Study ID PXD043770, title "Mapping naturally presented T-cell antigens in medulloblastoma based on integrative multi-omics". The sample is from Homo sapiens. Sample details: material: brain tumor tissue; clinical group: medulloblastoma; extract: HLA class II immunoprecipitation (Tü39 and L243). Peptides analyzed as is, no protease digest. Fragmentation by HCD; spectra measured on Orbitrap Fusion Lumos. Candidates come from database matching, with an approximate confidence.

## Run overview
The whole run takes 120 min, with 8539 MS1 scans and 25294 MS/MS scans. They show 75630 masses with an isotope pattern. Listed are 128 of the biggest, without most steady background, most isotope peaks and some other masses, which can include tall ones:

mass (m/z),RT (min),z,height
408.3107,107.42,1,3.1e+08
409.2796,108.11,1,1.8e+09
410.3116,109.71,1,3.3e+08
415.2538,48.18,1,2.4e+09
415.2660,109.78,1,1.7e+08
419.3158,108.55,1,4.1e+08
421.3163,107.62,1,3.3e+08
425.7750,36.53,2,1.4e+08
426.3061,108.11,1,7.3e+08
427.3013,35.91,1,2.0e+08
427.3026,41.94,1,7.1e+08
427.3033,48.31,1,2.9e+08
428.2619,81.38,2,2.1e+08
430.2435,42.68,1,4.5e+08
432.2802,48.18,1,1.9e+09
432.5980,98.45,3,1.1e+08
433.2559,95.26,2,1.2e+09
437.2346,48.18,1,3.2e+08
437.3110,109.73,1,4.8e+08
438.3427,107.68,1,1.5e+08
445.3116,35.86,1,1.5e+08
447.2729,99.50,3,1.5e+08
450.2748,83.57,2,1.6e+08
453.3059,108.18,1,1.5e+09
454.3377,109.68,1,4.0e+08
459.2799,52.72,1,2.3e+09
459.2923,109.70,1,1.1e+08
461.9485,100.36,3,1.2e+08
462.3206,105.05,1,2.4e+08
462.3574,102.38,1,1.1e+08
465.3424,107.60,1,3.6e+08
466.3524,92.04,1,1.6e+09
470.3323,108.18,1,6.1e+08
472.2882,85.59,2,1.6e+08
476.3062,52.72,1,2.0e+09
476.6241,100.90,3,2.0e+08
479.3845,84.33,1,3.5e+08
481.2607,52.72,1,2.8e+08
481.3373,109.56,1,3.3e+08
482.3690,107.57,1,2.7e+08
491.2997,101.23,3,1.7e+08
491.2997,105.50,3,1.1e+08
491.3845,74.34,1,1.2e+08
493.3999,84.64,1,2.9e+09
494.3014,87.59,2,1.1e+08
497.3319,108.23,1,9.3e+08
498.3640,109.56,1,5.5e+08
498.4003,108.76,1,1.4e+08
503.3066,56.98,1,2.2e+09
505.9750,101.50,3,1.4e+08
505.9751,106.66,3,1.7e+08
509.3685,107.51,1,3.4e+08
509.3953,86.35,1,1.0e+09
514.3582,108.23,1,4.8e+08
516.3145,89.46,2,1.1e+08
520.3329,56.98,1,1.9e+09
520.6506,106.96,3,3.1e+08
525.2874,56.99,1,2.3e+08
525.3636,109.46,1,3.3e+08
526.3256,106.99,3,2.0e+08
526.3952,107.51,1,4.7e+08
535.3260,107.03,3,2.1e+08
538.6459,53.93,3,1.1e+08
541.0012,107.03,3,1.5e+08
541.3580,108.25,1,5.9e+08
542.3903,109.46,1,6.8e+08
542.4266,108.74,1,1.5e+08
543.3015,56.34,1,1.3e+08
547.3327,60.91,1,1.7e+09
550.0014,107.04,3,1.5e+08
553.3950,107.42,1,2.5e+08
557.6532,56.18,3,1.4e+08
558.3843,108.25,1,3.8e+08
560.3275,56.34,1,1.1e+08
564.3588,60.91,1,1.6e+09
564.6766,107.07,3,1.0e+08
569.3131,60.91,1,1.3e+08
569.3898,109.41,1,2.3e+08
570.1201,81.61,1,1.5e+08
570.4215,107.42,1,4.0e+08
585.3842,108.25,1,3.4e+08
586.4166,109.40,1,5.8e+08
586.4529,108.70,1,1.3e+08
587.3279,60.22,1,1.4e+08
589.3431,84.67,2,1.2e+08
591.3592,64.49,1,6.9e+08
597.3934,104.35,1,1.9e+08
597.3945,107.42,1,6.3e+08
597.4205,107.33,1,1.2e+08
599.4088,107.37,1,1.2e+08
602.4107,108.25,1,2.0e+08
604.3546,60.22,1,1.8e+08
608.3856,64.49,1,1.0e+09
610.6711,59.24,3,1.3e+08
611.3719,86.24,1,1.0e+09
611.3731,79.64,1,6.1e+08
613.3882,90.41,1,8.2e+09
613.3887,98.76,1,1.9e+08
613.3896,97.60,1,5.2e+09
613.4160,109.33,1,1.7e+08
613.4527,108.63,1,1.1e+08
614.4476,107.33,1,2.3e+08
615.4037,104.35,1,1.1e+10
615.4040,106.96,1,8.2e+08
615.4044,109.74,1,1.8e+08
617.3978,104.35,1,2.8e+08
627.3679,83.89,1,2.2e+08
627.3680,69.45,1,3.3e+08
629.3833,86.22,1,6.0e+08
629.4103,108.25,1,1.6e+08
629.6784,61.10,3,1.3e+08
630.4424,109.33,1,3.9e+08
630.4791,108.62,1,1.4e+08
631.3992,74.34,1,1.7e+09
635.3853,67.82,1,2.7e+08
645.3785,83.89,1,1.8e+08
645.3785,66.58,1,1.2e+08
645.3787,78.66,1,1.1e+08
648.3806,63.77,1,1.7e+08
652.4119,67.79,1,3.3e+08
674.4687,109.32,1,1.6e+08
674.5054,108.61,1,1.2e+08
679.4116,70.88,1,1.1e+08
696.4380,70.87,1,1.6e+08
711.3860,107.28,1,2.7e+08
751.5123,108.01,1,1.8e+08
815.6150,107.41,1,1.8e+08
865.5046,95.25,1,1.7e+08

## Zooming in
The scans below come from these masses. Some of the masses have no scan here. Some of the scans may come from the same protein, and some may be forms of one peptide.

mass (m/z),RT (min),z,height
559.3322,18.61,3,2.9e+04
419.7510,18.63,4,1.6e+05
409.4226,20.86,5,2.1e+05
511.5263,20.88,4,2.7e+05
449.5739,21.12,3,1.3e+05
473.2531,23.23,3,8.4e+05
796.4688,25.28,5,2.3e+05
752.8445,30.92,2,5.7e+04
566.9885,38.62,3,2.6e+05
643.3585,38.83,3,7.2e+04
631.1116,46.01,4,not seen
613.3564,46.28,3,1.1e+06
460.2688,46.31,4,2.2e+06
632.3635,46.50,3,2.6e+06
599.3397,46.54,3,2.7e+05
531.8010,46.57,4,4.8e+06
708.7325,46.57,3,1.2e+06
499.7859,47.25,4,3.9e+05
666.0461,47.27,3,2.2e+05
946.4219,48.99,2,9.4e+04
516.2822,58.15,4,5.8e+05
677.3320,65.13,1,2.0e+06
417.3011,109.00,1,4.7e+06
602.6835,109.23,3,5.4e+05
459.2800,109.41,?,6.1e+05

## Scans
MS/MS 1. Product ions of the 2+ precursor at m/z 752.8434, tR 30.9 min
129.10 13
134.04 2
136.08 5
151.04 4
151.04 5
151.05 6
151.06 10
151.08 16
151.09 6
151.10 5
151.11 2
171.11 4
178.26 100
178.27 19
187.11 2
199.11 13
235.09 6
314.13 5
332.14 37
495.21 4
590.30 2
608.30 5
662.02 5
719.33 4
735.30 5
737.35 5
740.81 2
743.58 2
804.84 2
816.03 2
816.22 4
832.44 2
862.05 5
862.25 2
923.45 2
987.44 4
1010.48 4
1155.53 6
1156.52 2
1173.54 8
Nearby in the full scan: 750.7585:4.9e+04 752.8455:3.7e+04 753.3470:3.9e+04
Interpreted peaks: {"y1": 134.04, "immonium Y": 136.08, "b2": 187.11, "y2": 235.09, "y3-H2O": 314.13, "y3": 332.14, "y4": 495.21, "b8": 923.45, "b9": 1010.48, "b10-H2O": 1155.53, "b10-NH3": 1156.52, "b10": 1173.54}
Candidate peptides:
1. VSSYEKTQSYPTD (0.99)

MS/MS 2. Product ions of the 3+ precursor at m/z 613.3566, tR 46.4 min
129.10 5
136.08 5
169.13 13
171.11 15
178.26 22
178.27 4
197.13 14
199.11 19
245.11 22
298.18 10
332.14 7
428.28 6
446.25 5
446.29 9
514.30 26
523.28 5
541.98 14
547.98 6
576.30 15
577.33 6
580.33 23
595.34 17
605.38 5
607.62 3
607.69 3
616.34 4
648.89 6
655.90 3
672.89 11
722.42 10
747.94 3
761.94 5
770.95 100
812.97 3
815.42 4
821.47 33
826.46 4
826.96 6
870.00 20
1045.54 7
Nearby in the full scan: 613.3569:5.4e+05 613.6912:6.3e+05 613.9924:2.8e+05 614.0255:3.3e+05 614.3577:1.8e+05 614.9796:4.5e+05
Interpreted peaks: {"a2": 169.13, "internal-PT-CO": 171.11, "b2": 197.13, "internal-PT": 199.11, "y2": 245.11, "b3": 298.18, "y3": 332.14, "y13^3": 514.30, "y14^3": 547.98, "y15^3": 580.33, "p-NH3^3": 607.69, "y10^2": 616.34, "y11^2": 672.89, "y12^2": 722.42, "y13-H2O^2": 761.94, "y13^2": 770.95, "y14^2": 821.47, "y15^2": 870.00}
Candidate peptides:
1. VPTPVITWRKVTKSPE (0.99)

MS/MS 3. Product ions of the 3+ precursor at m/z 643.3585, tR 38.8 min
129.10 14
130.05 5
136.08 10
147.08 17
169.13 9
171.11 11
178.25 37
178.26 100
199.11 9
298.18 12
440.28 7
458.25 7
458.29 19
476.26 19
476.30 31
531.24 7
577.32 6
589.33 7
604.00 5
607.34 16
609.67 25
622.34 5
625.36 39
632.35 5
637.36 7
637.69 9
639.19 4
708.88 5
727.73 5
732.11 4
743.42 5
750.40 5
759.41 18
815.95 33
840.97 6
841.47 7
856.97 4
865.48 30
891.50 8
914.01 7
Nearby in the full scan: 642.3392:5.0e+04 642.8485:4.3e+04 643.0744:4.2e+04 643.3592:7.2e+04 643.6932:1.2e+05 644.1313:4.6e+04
Interpreted peaks: {"y1-NH3": 130.05, "y1": 147.08, "a2": 171.11, "b2": 199.11, "b3": 298.18, "y5": 531.24, "y15^3": 577.32, "y16^3": 609.67, "p-H2O^3": 637.36, "p-NH3^3": 637.69, "y12^2": 708.88, "y13-H2O^2": 750.40, "y13^2": 759.41, "y14^2": 815.95, "b15^2": 840.97, "b15^2+i": 841.47, "y15-NH3^2": 856.97, "y15^2": 865.48, "b16^2": 891.50, "y16^2": 914.01}
Candidate peptides:
1. TPVITWRKVTKSPEGTQ (0.99)

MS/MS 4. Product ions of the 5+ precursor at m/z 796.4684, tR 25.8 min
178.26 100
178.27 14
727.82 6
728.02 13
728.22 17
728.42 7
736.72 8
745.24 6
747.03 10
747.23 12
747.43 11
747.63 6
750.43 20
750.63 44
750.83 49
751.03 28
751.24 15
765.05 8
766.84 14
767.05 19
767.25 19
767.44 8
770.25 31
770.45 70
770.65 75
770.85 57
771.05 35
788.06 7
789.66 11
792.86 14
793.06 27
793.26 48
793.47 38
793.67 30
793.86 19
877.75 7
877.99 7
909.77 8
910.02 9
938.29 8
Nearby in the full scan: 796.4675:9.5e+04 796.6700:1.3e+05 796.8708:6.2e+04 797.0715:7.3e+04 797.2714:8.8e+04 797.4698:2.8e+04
Interpreted peaks: no assignments
Candidate peptides: unidentified

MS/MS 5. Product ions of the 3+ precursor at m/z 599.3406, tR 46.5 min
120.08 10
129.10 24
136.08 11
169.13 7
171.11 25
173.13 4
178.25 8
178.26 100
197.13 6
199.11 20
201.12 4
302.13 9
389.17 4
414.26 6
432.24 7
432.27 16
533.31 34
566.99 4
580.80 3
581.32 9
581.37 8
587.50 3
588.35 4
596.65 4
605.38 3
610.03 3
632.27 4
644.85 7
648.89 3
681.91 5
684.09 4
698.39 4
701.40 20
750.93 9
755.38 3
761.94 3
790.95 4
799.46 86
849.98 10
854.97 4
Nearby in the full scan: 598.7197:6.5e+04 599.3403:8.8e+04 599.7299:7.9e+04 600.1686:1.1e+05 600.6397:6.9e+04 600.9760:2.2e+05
Interpreted peaks: {"a2": 171.11, "b2": 199.11, "y3": 302.13, "y4": 389.17, "y14^3": 533.31, "y15^3": 566.99, "y11^2": 644.85, "y12^2": 701.40, "y13^2": 750.93, "y14-NH3^2": 790.95, "y14^2": 799.46, "y15^2": 849.98}
Candidate peptides:
1. PTPVITWRKVTKSPEG (0.90)

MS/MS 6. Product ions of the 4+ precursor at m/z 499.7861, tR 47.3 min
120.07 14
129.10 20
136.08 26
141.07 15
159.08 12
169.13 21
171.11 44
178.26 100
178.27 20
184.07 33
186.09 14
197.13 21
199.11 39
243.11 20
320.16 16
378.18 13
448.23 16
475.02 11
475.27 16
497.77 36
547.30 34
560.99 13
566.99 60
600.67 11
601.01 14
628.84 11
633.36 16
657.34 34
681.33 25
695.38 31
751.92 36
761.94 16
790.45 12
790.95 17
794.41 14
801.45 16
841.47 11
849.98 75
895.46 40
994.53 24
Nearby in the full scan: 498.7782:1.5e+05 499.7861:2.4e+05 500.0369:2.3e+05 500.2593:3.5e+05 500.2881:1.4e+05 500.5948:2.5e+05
Compared with scan 2, the neutral mass is about 158.07 Da heavier. Shared peaks include that scan's b2. Shifted by that mass, divided by the ion's charge: scan 2's y10^2 to 695.38 (y12^2 here), y11^2 to 751.92 (y13^2 here), y12^2 to 801.45 (y14^2 here), y13^2 to 849.98 (y15^2 here), y13^3 to 566.99 (y15^3 here).
Interpreted peaks: {"y1": 120.07, "y2-H2O": 159.08, "a2": 169.13, "b2": 197.13, "y17^4": 475.02, "y17^4+i": 475.27, "y15^3": 566.99, "y16^3": 600.67, "y16^3+i": 601.01, "y12^2": 695.38, "y13^2": 751.92, "y14^2": 801.45, "y15^2": 849.98}
Candidate peptides:
1. VPTPVITWRKVTKSPEGT (0.90)
Another precursor seems to contribute: GGAGYVVTISHTIHS/3 at m/z 500.26, with b3 186.09, b4 243.11, y6 681.33, y7 794.41, y8 895.46, y9 994.53

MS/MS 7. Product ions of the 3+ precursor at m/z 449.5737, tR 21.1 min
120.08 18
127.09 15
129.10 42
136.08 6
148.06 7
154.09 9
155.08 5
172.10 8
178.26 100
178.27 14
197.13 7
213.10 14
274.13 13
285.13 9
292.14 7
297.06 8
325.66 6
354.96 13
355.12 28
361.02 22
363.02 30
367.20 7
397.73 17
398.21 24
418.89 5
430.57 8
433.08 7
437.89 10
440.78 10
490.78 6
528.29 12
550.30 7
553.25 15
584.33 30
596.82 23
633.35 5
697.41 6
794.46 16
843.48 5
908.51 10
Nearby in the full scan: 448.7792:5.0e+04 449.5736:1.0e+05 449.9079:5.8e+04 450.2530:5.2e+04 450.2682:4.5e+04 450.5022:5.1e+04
Interpreted peaks: {"immonium F": 120.08, "a2": 127.09, "b2": 155.08, "y2": 213.10, "b3-H2O": 274.13, "b3": 292.14, "b6^2": 325.66, "y7^2": 397.73, "y10^3": 398.21, "y11^3": 430.57, "y9^2": 528.29, "b5": 553.25, "y5": 584.33, "y10^2": 596.82, "y6": 697.41, "y7": 794.46, "y8": 908.51}
Candidate peptides:
1. GPHFNPLSRKHG (0.99)

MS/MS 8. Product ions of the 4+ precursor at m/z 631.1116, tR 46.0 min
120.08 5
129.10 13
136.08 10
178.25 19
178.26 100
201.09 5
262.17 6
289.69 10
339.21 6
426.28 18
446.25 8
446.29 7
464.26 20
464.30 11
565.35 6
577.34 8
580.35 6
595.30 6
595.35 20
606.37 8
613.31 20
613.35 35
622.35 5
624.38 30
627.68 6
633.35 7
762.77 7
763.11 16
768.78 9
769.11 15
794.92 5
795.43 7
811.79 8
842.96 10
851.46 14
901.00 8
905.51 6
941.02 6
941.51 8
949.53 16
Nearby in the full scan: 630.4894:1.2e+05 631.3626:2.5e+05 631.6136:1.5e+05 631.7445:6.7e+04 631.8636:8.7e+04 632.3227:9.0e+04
Interpreted peaks: {"b2-NH3^2": 120.08, "y2-NH3": 201.09, "b5^2": 262.17, "b4": 426.28, "b6-H2O": 606.37, "b6": 624.38, "y17^3": 633.35, "b21^3": 768.78, "b21^3+i": 769.11, "y14^2": 794.92, "y14^2+i": 795.43, "y15-NH3^2": 842.96, "y15^2": 851.46, "y16^2": 901.00, "y17-NH3^2": 941.02, "y17-NH3^2+i": 941.51, "y17^2": 949.53}
Candidate peptides:
1. VRAVPTPVITWRKVTKSPEGTQA (0.90)

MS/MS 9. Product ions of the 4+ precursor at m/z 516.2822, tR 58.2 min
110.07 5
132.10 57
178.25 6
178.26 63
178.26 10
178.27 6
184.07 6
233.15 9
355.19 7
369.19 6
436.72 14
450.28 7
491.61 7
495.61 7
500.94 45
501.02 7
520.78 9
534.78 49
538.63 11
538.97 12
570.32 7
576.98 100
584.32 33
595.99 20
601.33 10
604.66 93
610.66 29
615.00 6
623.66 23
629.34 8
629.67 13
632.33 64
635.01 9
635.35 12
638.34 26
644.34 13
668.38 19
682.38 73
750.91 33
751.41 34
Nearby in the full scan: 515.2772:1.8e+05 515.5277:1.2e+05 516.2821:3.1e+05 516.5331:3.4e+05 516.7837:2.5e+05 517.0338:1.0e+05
Interpreted peaks: {"immonium H": 110.07, "y1": 132.10, "y2": 233.15, "b6^2": 355.19, "b3": 369.19, "b7^2": 436.72, "b13^3": 500.94, "b9^2": 534.78, "b14^3": 538.63, "b14^3+i": 538.97, "b15^3": 576.98, "b10^2": 584.32, "b16^3": 610.66, "b17^3": 644.34, "b12^2": 682.38, "b13^2": 750.91, "b13^2+i": 751.41}
Candidate peptides:
1. PRDSPRYPVVPVHLDTTI (0.99)

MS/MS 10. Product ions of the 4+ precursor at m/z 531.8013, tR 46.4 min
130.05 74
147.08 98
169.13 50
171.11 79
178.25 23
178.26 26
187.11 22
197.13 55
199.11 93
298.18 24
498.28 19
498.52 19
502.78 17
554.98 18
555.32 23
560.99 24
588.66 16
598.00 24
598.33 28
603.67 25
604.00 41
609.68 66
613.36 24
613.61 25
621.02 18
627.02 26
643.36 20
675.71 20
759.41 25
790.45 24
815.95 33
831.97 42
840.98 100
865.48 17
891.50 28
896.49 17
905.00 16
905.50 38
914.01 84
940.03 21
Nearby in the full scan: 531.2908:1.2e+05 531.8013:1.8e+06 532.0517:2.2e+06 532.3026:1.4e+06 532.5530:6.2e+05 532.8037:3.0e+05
Against scan 6, this peptide measures about 128.06 Da heavier. Recurring here: scan 6's b2. Shifted by that mass, divided by the ion's charge: that scan's y12^2 to 759.41 (y13^2 here), y13^2 to 815.95 (y14^2 here), y14^2 to 865.48 (y15^2 here), y15^2 to 914.01 (y16^2 here), y15^3 to 609.68 (y16^3 here).
Interpreted peaks: {"y1-NH3": 130.05, "y1": 147.08, "a2": 169.13, "internal-PT-CO": 171.11, "b2": 197.13, "internal-PT": 199.11, "b3": 298.18, "y16^3": 609.68, "y17^3": 643.36, "y18^3": 675.71, "y13^2": 759.41, "y14^2": 815.95, "y15^2": 865.48, "y16-H2O^2": 905.00, "y16-NH3^2": 905.50, "y16^2": 914.01}
Candidate peptides:
1. VPTPVITWRKVTKSPEGTQ (0.90)

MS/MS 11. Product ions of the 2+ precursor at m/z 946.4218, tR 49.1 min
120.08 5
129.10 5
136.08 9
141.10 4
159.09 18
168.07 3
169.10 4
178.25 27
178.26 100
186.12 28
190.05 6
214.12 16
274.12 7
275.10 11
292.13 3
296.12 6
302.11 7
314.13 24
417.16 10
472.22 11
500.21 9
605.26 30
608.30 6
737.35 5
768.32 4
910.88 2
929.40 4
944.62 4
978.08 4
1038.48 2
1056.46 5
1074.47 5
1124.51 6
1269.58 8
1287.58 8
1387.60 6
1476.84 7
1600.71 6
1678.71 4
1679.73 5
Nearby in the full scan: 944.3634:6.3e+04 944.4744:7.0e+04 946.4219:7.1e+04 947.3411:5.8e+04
Interpreted peaks: {"immonium Y": 136.08, "immonium W": 159.09, "a2": 186.12, "b2": 214.12, "y2-H2O": 274.12, "y2": 292.13, "internal-PTD-H2O": 296.12, "internal-PTD": 314.13, "internal-PTDW": 500.21, "y5": 605.26, "y6": 768.32, "b10": 1124.51, "b11-H2O": 1269.58, "b11": 1287.58, "b14": 1600.71, "y14": 1678.71, "y14+i": 1679.73}
Candidate peptides:
1. NVSSYEKTQSYPTDWS (0.90)

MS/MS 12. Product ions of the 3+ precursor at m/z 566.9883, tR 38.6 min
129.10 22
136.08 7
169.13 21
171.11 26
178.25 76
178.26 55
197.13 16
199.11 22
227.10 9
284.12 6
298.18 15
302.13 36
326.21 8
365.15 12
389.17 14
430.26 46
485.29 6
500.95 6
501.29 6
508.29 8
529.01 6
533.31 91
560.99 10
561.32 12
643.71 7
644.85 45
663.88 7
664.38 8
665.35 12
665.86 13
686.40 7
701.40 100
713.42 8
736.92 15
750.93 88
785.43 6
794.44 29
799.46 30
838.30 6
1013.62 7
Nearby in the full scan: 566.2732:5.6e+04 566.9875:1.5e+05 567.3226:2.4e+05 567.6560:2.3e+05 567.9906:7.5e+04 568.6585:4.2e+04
Relative to scan 5, this peptide measures about 97.06 Da lighter. The peaks in common include that scan's y3, y4, y11^2, y12^2, y13^2, y14^2 and y14^3.
Interpreted peaks: {"internal-PV-CO": 169.13, "a2": 171.11, "internal-PV": 197.13, "b2": 199.11, "internal-PE": 227.10, "y3-H2O": 284.12, "b3": 298.18, "y3": 302.13, "y4": 389.17, "y13^3": 500.95, "y9^2": 501.29, "y14^3": 533.31, "p-H2O^3": 560.99, "p-NH3^3": 561.32, "y11^2": 644.85, "y12^2": 701.40, "y13^2": 750.93, "y14^2": 799.46}
Candidate peptides:
1. TPVITWRKVTKSPEG (0.99)

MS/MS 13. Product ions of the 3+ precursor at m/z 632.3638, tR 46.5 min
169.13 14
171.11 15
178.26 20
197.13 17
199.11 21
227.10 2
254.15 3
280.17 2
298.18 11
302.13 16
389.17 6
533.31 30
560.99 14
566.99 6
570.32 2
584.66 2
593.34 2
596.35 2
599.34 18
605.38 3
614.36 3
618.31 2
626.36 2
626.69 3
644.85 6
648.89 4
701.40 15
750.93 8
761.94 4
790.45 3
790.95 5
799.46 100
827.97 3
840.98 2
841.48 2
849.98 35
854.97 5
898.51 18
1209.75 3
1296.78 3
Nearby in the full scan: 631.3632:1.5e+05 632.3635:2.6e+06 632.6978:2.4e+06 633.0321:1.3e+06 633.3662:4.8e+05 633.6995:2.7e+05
Relative to scan 2, the neutral mass is about 57.02 Da heavier. Shared peaks include scan 2's b2 and b3. Shifted by that mass, divided by the ion's charge: that scan's y2 to 302.13 (y3 here), y3 to 389.17 (y4 here), y10^2 to 644.85 (y11^2 here), y11^2 to 701.40 (y12^2 here), y12^2 to 750.93 (y13^2 here).
Interpreted peaks: {"a2": 169.13, "internal-PT-CO": 171.11, "b2": 197.13, "internal-PT": 199.11, "internal-PE": 227.10, "b3-H2O": 280.17, "b3": 298.18, "y3": 302.13, "y4": 389.17, "y14^3": 533.31, "y15^3": 566.99, "y16^3": 599.34, "y6": 618.31, "p-H2O^3": 626.36, "p-NH3^3": 626.69, "y11^2": 644.85, "y12^2": 701.40, "y13^2": 750.93, "y14-H2O^2": 790.45, "y14-NH3^2": 790.95, "y14^2": 799.46, "y15-H2O^2": 840.98, "y15-NH3^2": 841.48, "y15^2": 849.98, "y16^2": 898.51}
Candidate peptides:
1. VPTPVITWRKVTKSPEG (0.99)

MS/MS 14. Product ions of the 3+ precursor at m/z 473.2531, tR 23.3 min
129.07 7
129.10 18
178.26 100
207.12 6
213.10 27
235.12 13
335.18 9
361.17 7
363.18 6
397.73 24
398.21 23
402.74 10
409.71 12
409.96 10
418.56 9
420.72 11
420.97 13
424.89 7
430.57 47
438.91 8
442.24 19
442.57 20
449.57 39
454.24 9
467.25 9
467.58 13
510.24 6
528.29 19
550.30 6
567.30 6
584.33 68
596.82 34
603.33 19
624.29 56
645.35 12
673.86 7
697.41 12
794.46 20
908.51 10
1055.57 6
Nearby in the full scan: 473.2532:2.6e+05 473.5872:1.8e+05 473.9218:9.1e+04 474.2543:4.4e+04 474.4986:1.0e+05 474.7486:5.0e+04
Against scan 7, the neutral mass is about 71.04 Da heavier. Recurring here: scan 7's y6, y7, y7^2, y8, y9^2, y10^2, y10^3 and y11^3. Shifted by that mass, divided by the ion's charge: scan 7's b3 to 363.18 (b4 here), b5 to 624.29 (b6 here), b6^2 to 361.17 (b7^2 here).
Interpreted peaks: {"b2": 129.07, "internal-PH-CO": 207.12, "y2": 213.10, "internal-PH": 235.12, "a4": 335.18, "b7^2": 361.17, "b4": 363.18, "y7^2": 397.73, "y10^3": 398.21, "y11^3": 430.57, "y12^3": 449.57, "p-H2O^3": 467.25, "p-NH3^3": 467.58, "b5": 510.24, "y9^2": 528.29, "y5-NH3": 567.30, "y5": 584.33, "y10^2": 596.82, "b11^2": 603.33, "b6": 624.29, "y11^2": 645.35, "y12^2": 673.86, "y6": 697.41, "y7": 794.46, "y8": 908.51, "y9": 1055.57}
Candidate peptides:
1. AGPHFNPLSRKHG (0.99)

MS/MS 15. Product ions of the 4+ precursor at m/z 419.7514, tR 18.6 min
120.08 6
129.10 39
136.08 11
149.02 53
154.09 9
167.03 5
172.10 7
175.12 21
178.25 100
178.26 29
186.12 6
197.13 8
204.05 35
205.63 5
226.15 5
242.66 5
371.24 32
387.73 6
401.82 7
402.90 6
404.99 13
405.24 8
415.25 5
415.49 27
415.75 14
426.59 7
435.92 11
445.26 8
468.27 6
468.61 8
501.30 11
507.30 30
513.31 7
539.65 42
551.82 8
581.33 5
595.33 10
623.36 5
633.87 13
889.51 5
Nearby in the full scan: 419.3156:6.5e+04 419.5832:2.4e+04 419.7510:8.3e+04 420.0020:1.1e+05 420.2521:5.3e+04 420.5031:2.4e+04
Interpreted peaks: {"y1": 175.12, "y3^2": 186.12, "b3^2": 205.63, "y3": 371.24, "b10^3": 402.90, "p-H2O^4": 415.25, "p-NH3^4": 415.49, "p-NH3^4+i": 415.75, "b11^3": 435.92, "b12^3": 468.27, "b12^3+i": 468.61, "b13^3": 501.30, "y13^3": 507.30, "b9-NH3^2": 551.82, "b10-NH3^2": 595.33, "y11^2": 633.87}
Candidate peptides:
1. RPRPVQRTQSVPVR (0.90)

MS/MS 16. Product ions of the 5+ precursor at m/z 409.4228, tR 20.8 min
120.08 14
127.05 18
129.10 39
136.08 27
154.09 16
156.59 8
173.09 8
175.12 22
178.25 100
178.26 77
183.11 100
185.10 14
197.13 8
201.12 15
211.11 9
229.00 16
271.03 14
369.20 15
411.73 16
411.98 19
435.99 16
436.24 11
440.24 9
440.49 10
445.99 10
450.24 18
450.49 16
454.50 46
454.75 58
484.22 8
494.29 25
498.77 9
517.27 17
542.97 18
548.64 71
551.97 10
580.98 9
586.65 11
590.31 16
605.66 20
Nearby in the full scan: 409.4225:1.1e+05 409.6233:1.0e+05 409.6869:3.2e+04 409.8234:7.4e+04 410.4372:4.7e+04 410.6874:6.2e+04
Interpreted peaks: {"immonium Y": 136.08, "y2^2": 156.59, "y1": 175.12, "y3^2": 185.10, "a2": 201.12, "b2-H2O": 211.11, "y3": 369.20, "y4": 484.22, "y12^3": 494.29, "y8^2": 498.77, "y13^3": 548.64, "y14^3": 586.65, "y10-NH3^2": 590.31, "y15^3": 605.66}
Candidate peptides:
1. EVGNYKRTVKRIDDGHR (0.99)

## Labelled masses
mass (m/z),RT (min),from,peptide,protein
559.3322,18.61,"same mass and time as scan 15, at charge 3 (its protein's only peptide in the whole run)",RPRPVQRTQSVPVR,RASAL3 (rests on one peptide)
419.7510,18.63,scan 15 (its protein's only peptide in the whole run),RPRPVQRTQSVPVR,RASAL3 (rests on one peptide)
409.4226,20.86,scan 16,EVGNYKRTVKRIDDGHR,PACSIN2 (or a close relative)
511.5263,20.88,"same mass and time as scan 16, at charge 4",EVGNYKRTVKRIDDGHR,PACSIN2 (or a close relative)
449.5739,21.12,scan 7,GPHFNPLSRKHG,SOD1
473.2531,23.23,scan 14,AGPHFNPLSRKHG,SOD1
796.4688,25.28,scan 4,not assigned,-
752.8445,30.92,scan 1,VSSYEKTQSYPTD,PACSIN2
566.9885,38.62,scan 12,TPVITWRKVTKSPEG,IGFBPL1
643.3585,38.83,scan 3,TPVITWRKVTKSPEGTQ,IGFBPL1
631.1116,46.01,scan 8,VRAVPTPVITWRKVTKSPEGTQA,IGFBPL1
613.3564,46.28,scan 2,VPTPVITWRKVTKSPE,IGFBPL1
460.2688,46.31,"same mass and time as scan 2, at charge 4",VPTPVITWRKVTKSPE,IGFBPL1
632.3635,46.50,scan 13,VPTPVITWRKVTKSPEG,IGFBPL1
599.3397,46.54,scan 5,PTPVITWRKVTKSPEG,IGFBPL1
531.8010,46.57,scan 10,VPTPVITWRKVTKSPEGTQ,IGFBPL1
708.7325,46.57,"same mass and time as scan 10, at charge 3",VPTPVITWRKVTKSPEGTQ,IGFBPL1
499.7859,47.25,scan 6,VPTPVITWRKVTKSPEGT,IGFBPL1
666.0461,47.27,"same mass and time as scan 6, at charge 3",VPTPVITWRKVTKSPEGT,IGFBPL1
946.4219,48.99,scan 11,NVSSYEKTQSYPTDWS,PACSIN2
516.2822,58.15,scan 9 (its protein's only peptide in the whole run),PRDSPRYPVVPVHLDTTI,RNASE3 (rests on one peptide)
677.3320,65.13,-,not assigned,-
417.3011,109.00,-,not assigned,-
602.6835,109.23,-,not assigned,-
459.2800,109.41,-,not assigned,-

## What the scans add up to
- Scans 1, 11 and 16: 3 peptides of Protein kinase C and casein kinase substrate in neurons protein 2 (PACSIN2, Q9UNF0). These scans cover residues 20-36 and 384-399 of its 486 residues. 1 of the peptides could also come from a close relative.
- Scans 2, 3, 5, 6, 8, 10, 12 and 13: 8 peptides of Insulin-like growth factor-binding protein-like 1 (IGFBPL1, Q8WX77). These scans cover residues 178-200 of its 278 residues.
- Scans 7 and 14: 2 peptides of Superoxide dismutase [Cu-Zn] (SOD1, P00441). These scans cover residues 61-73 of its 154 residues.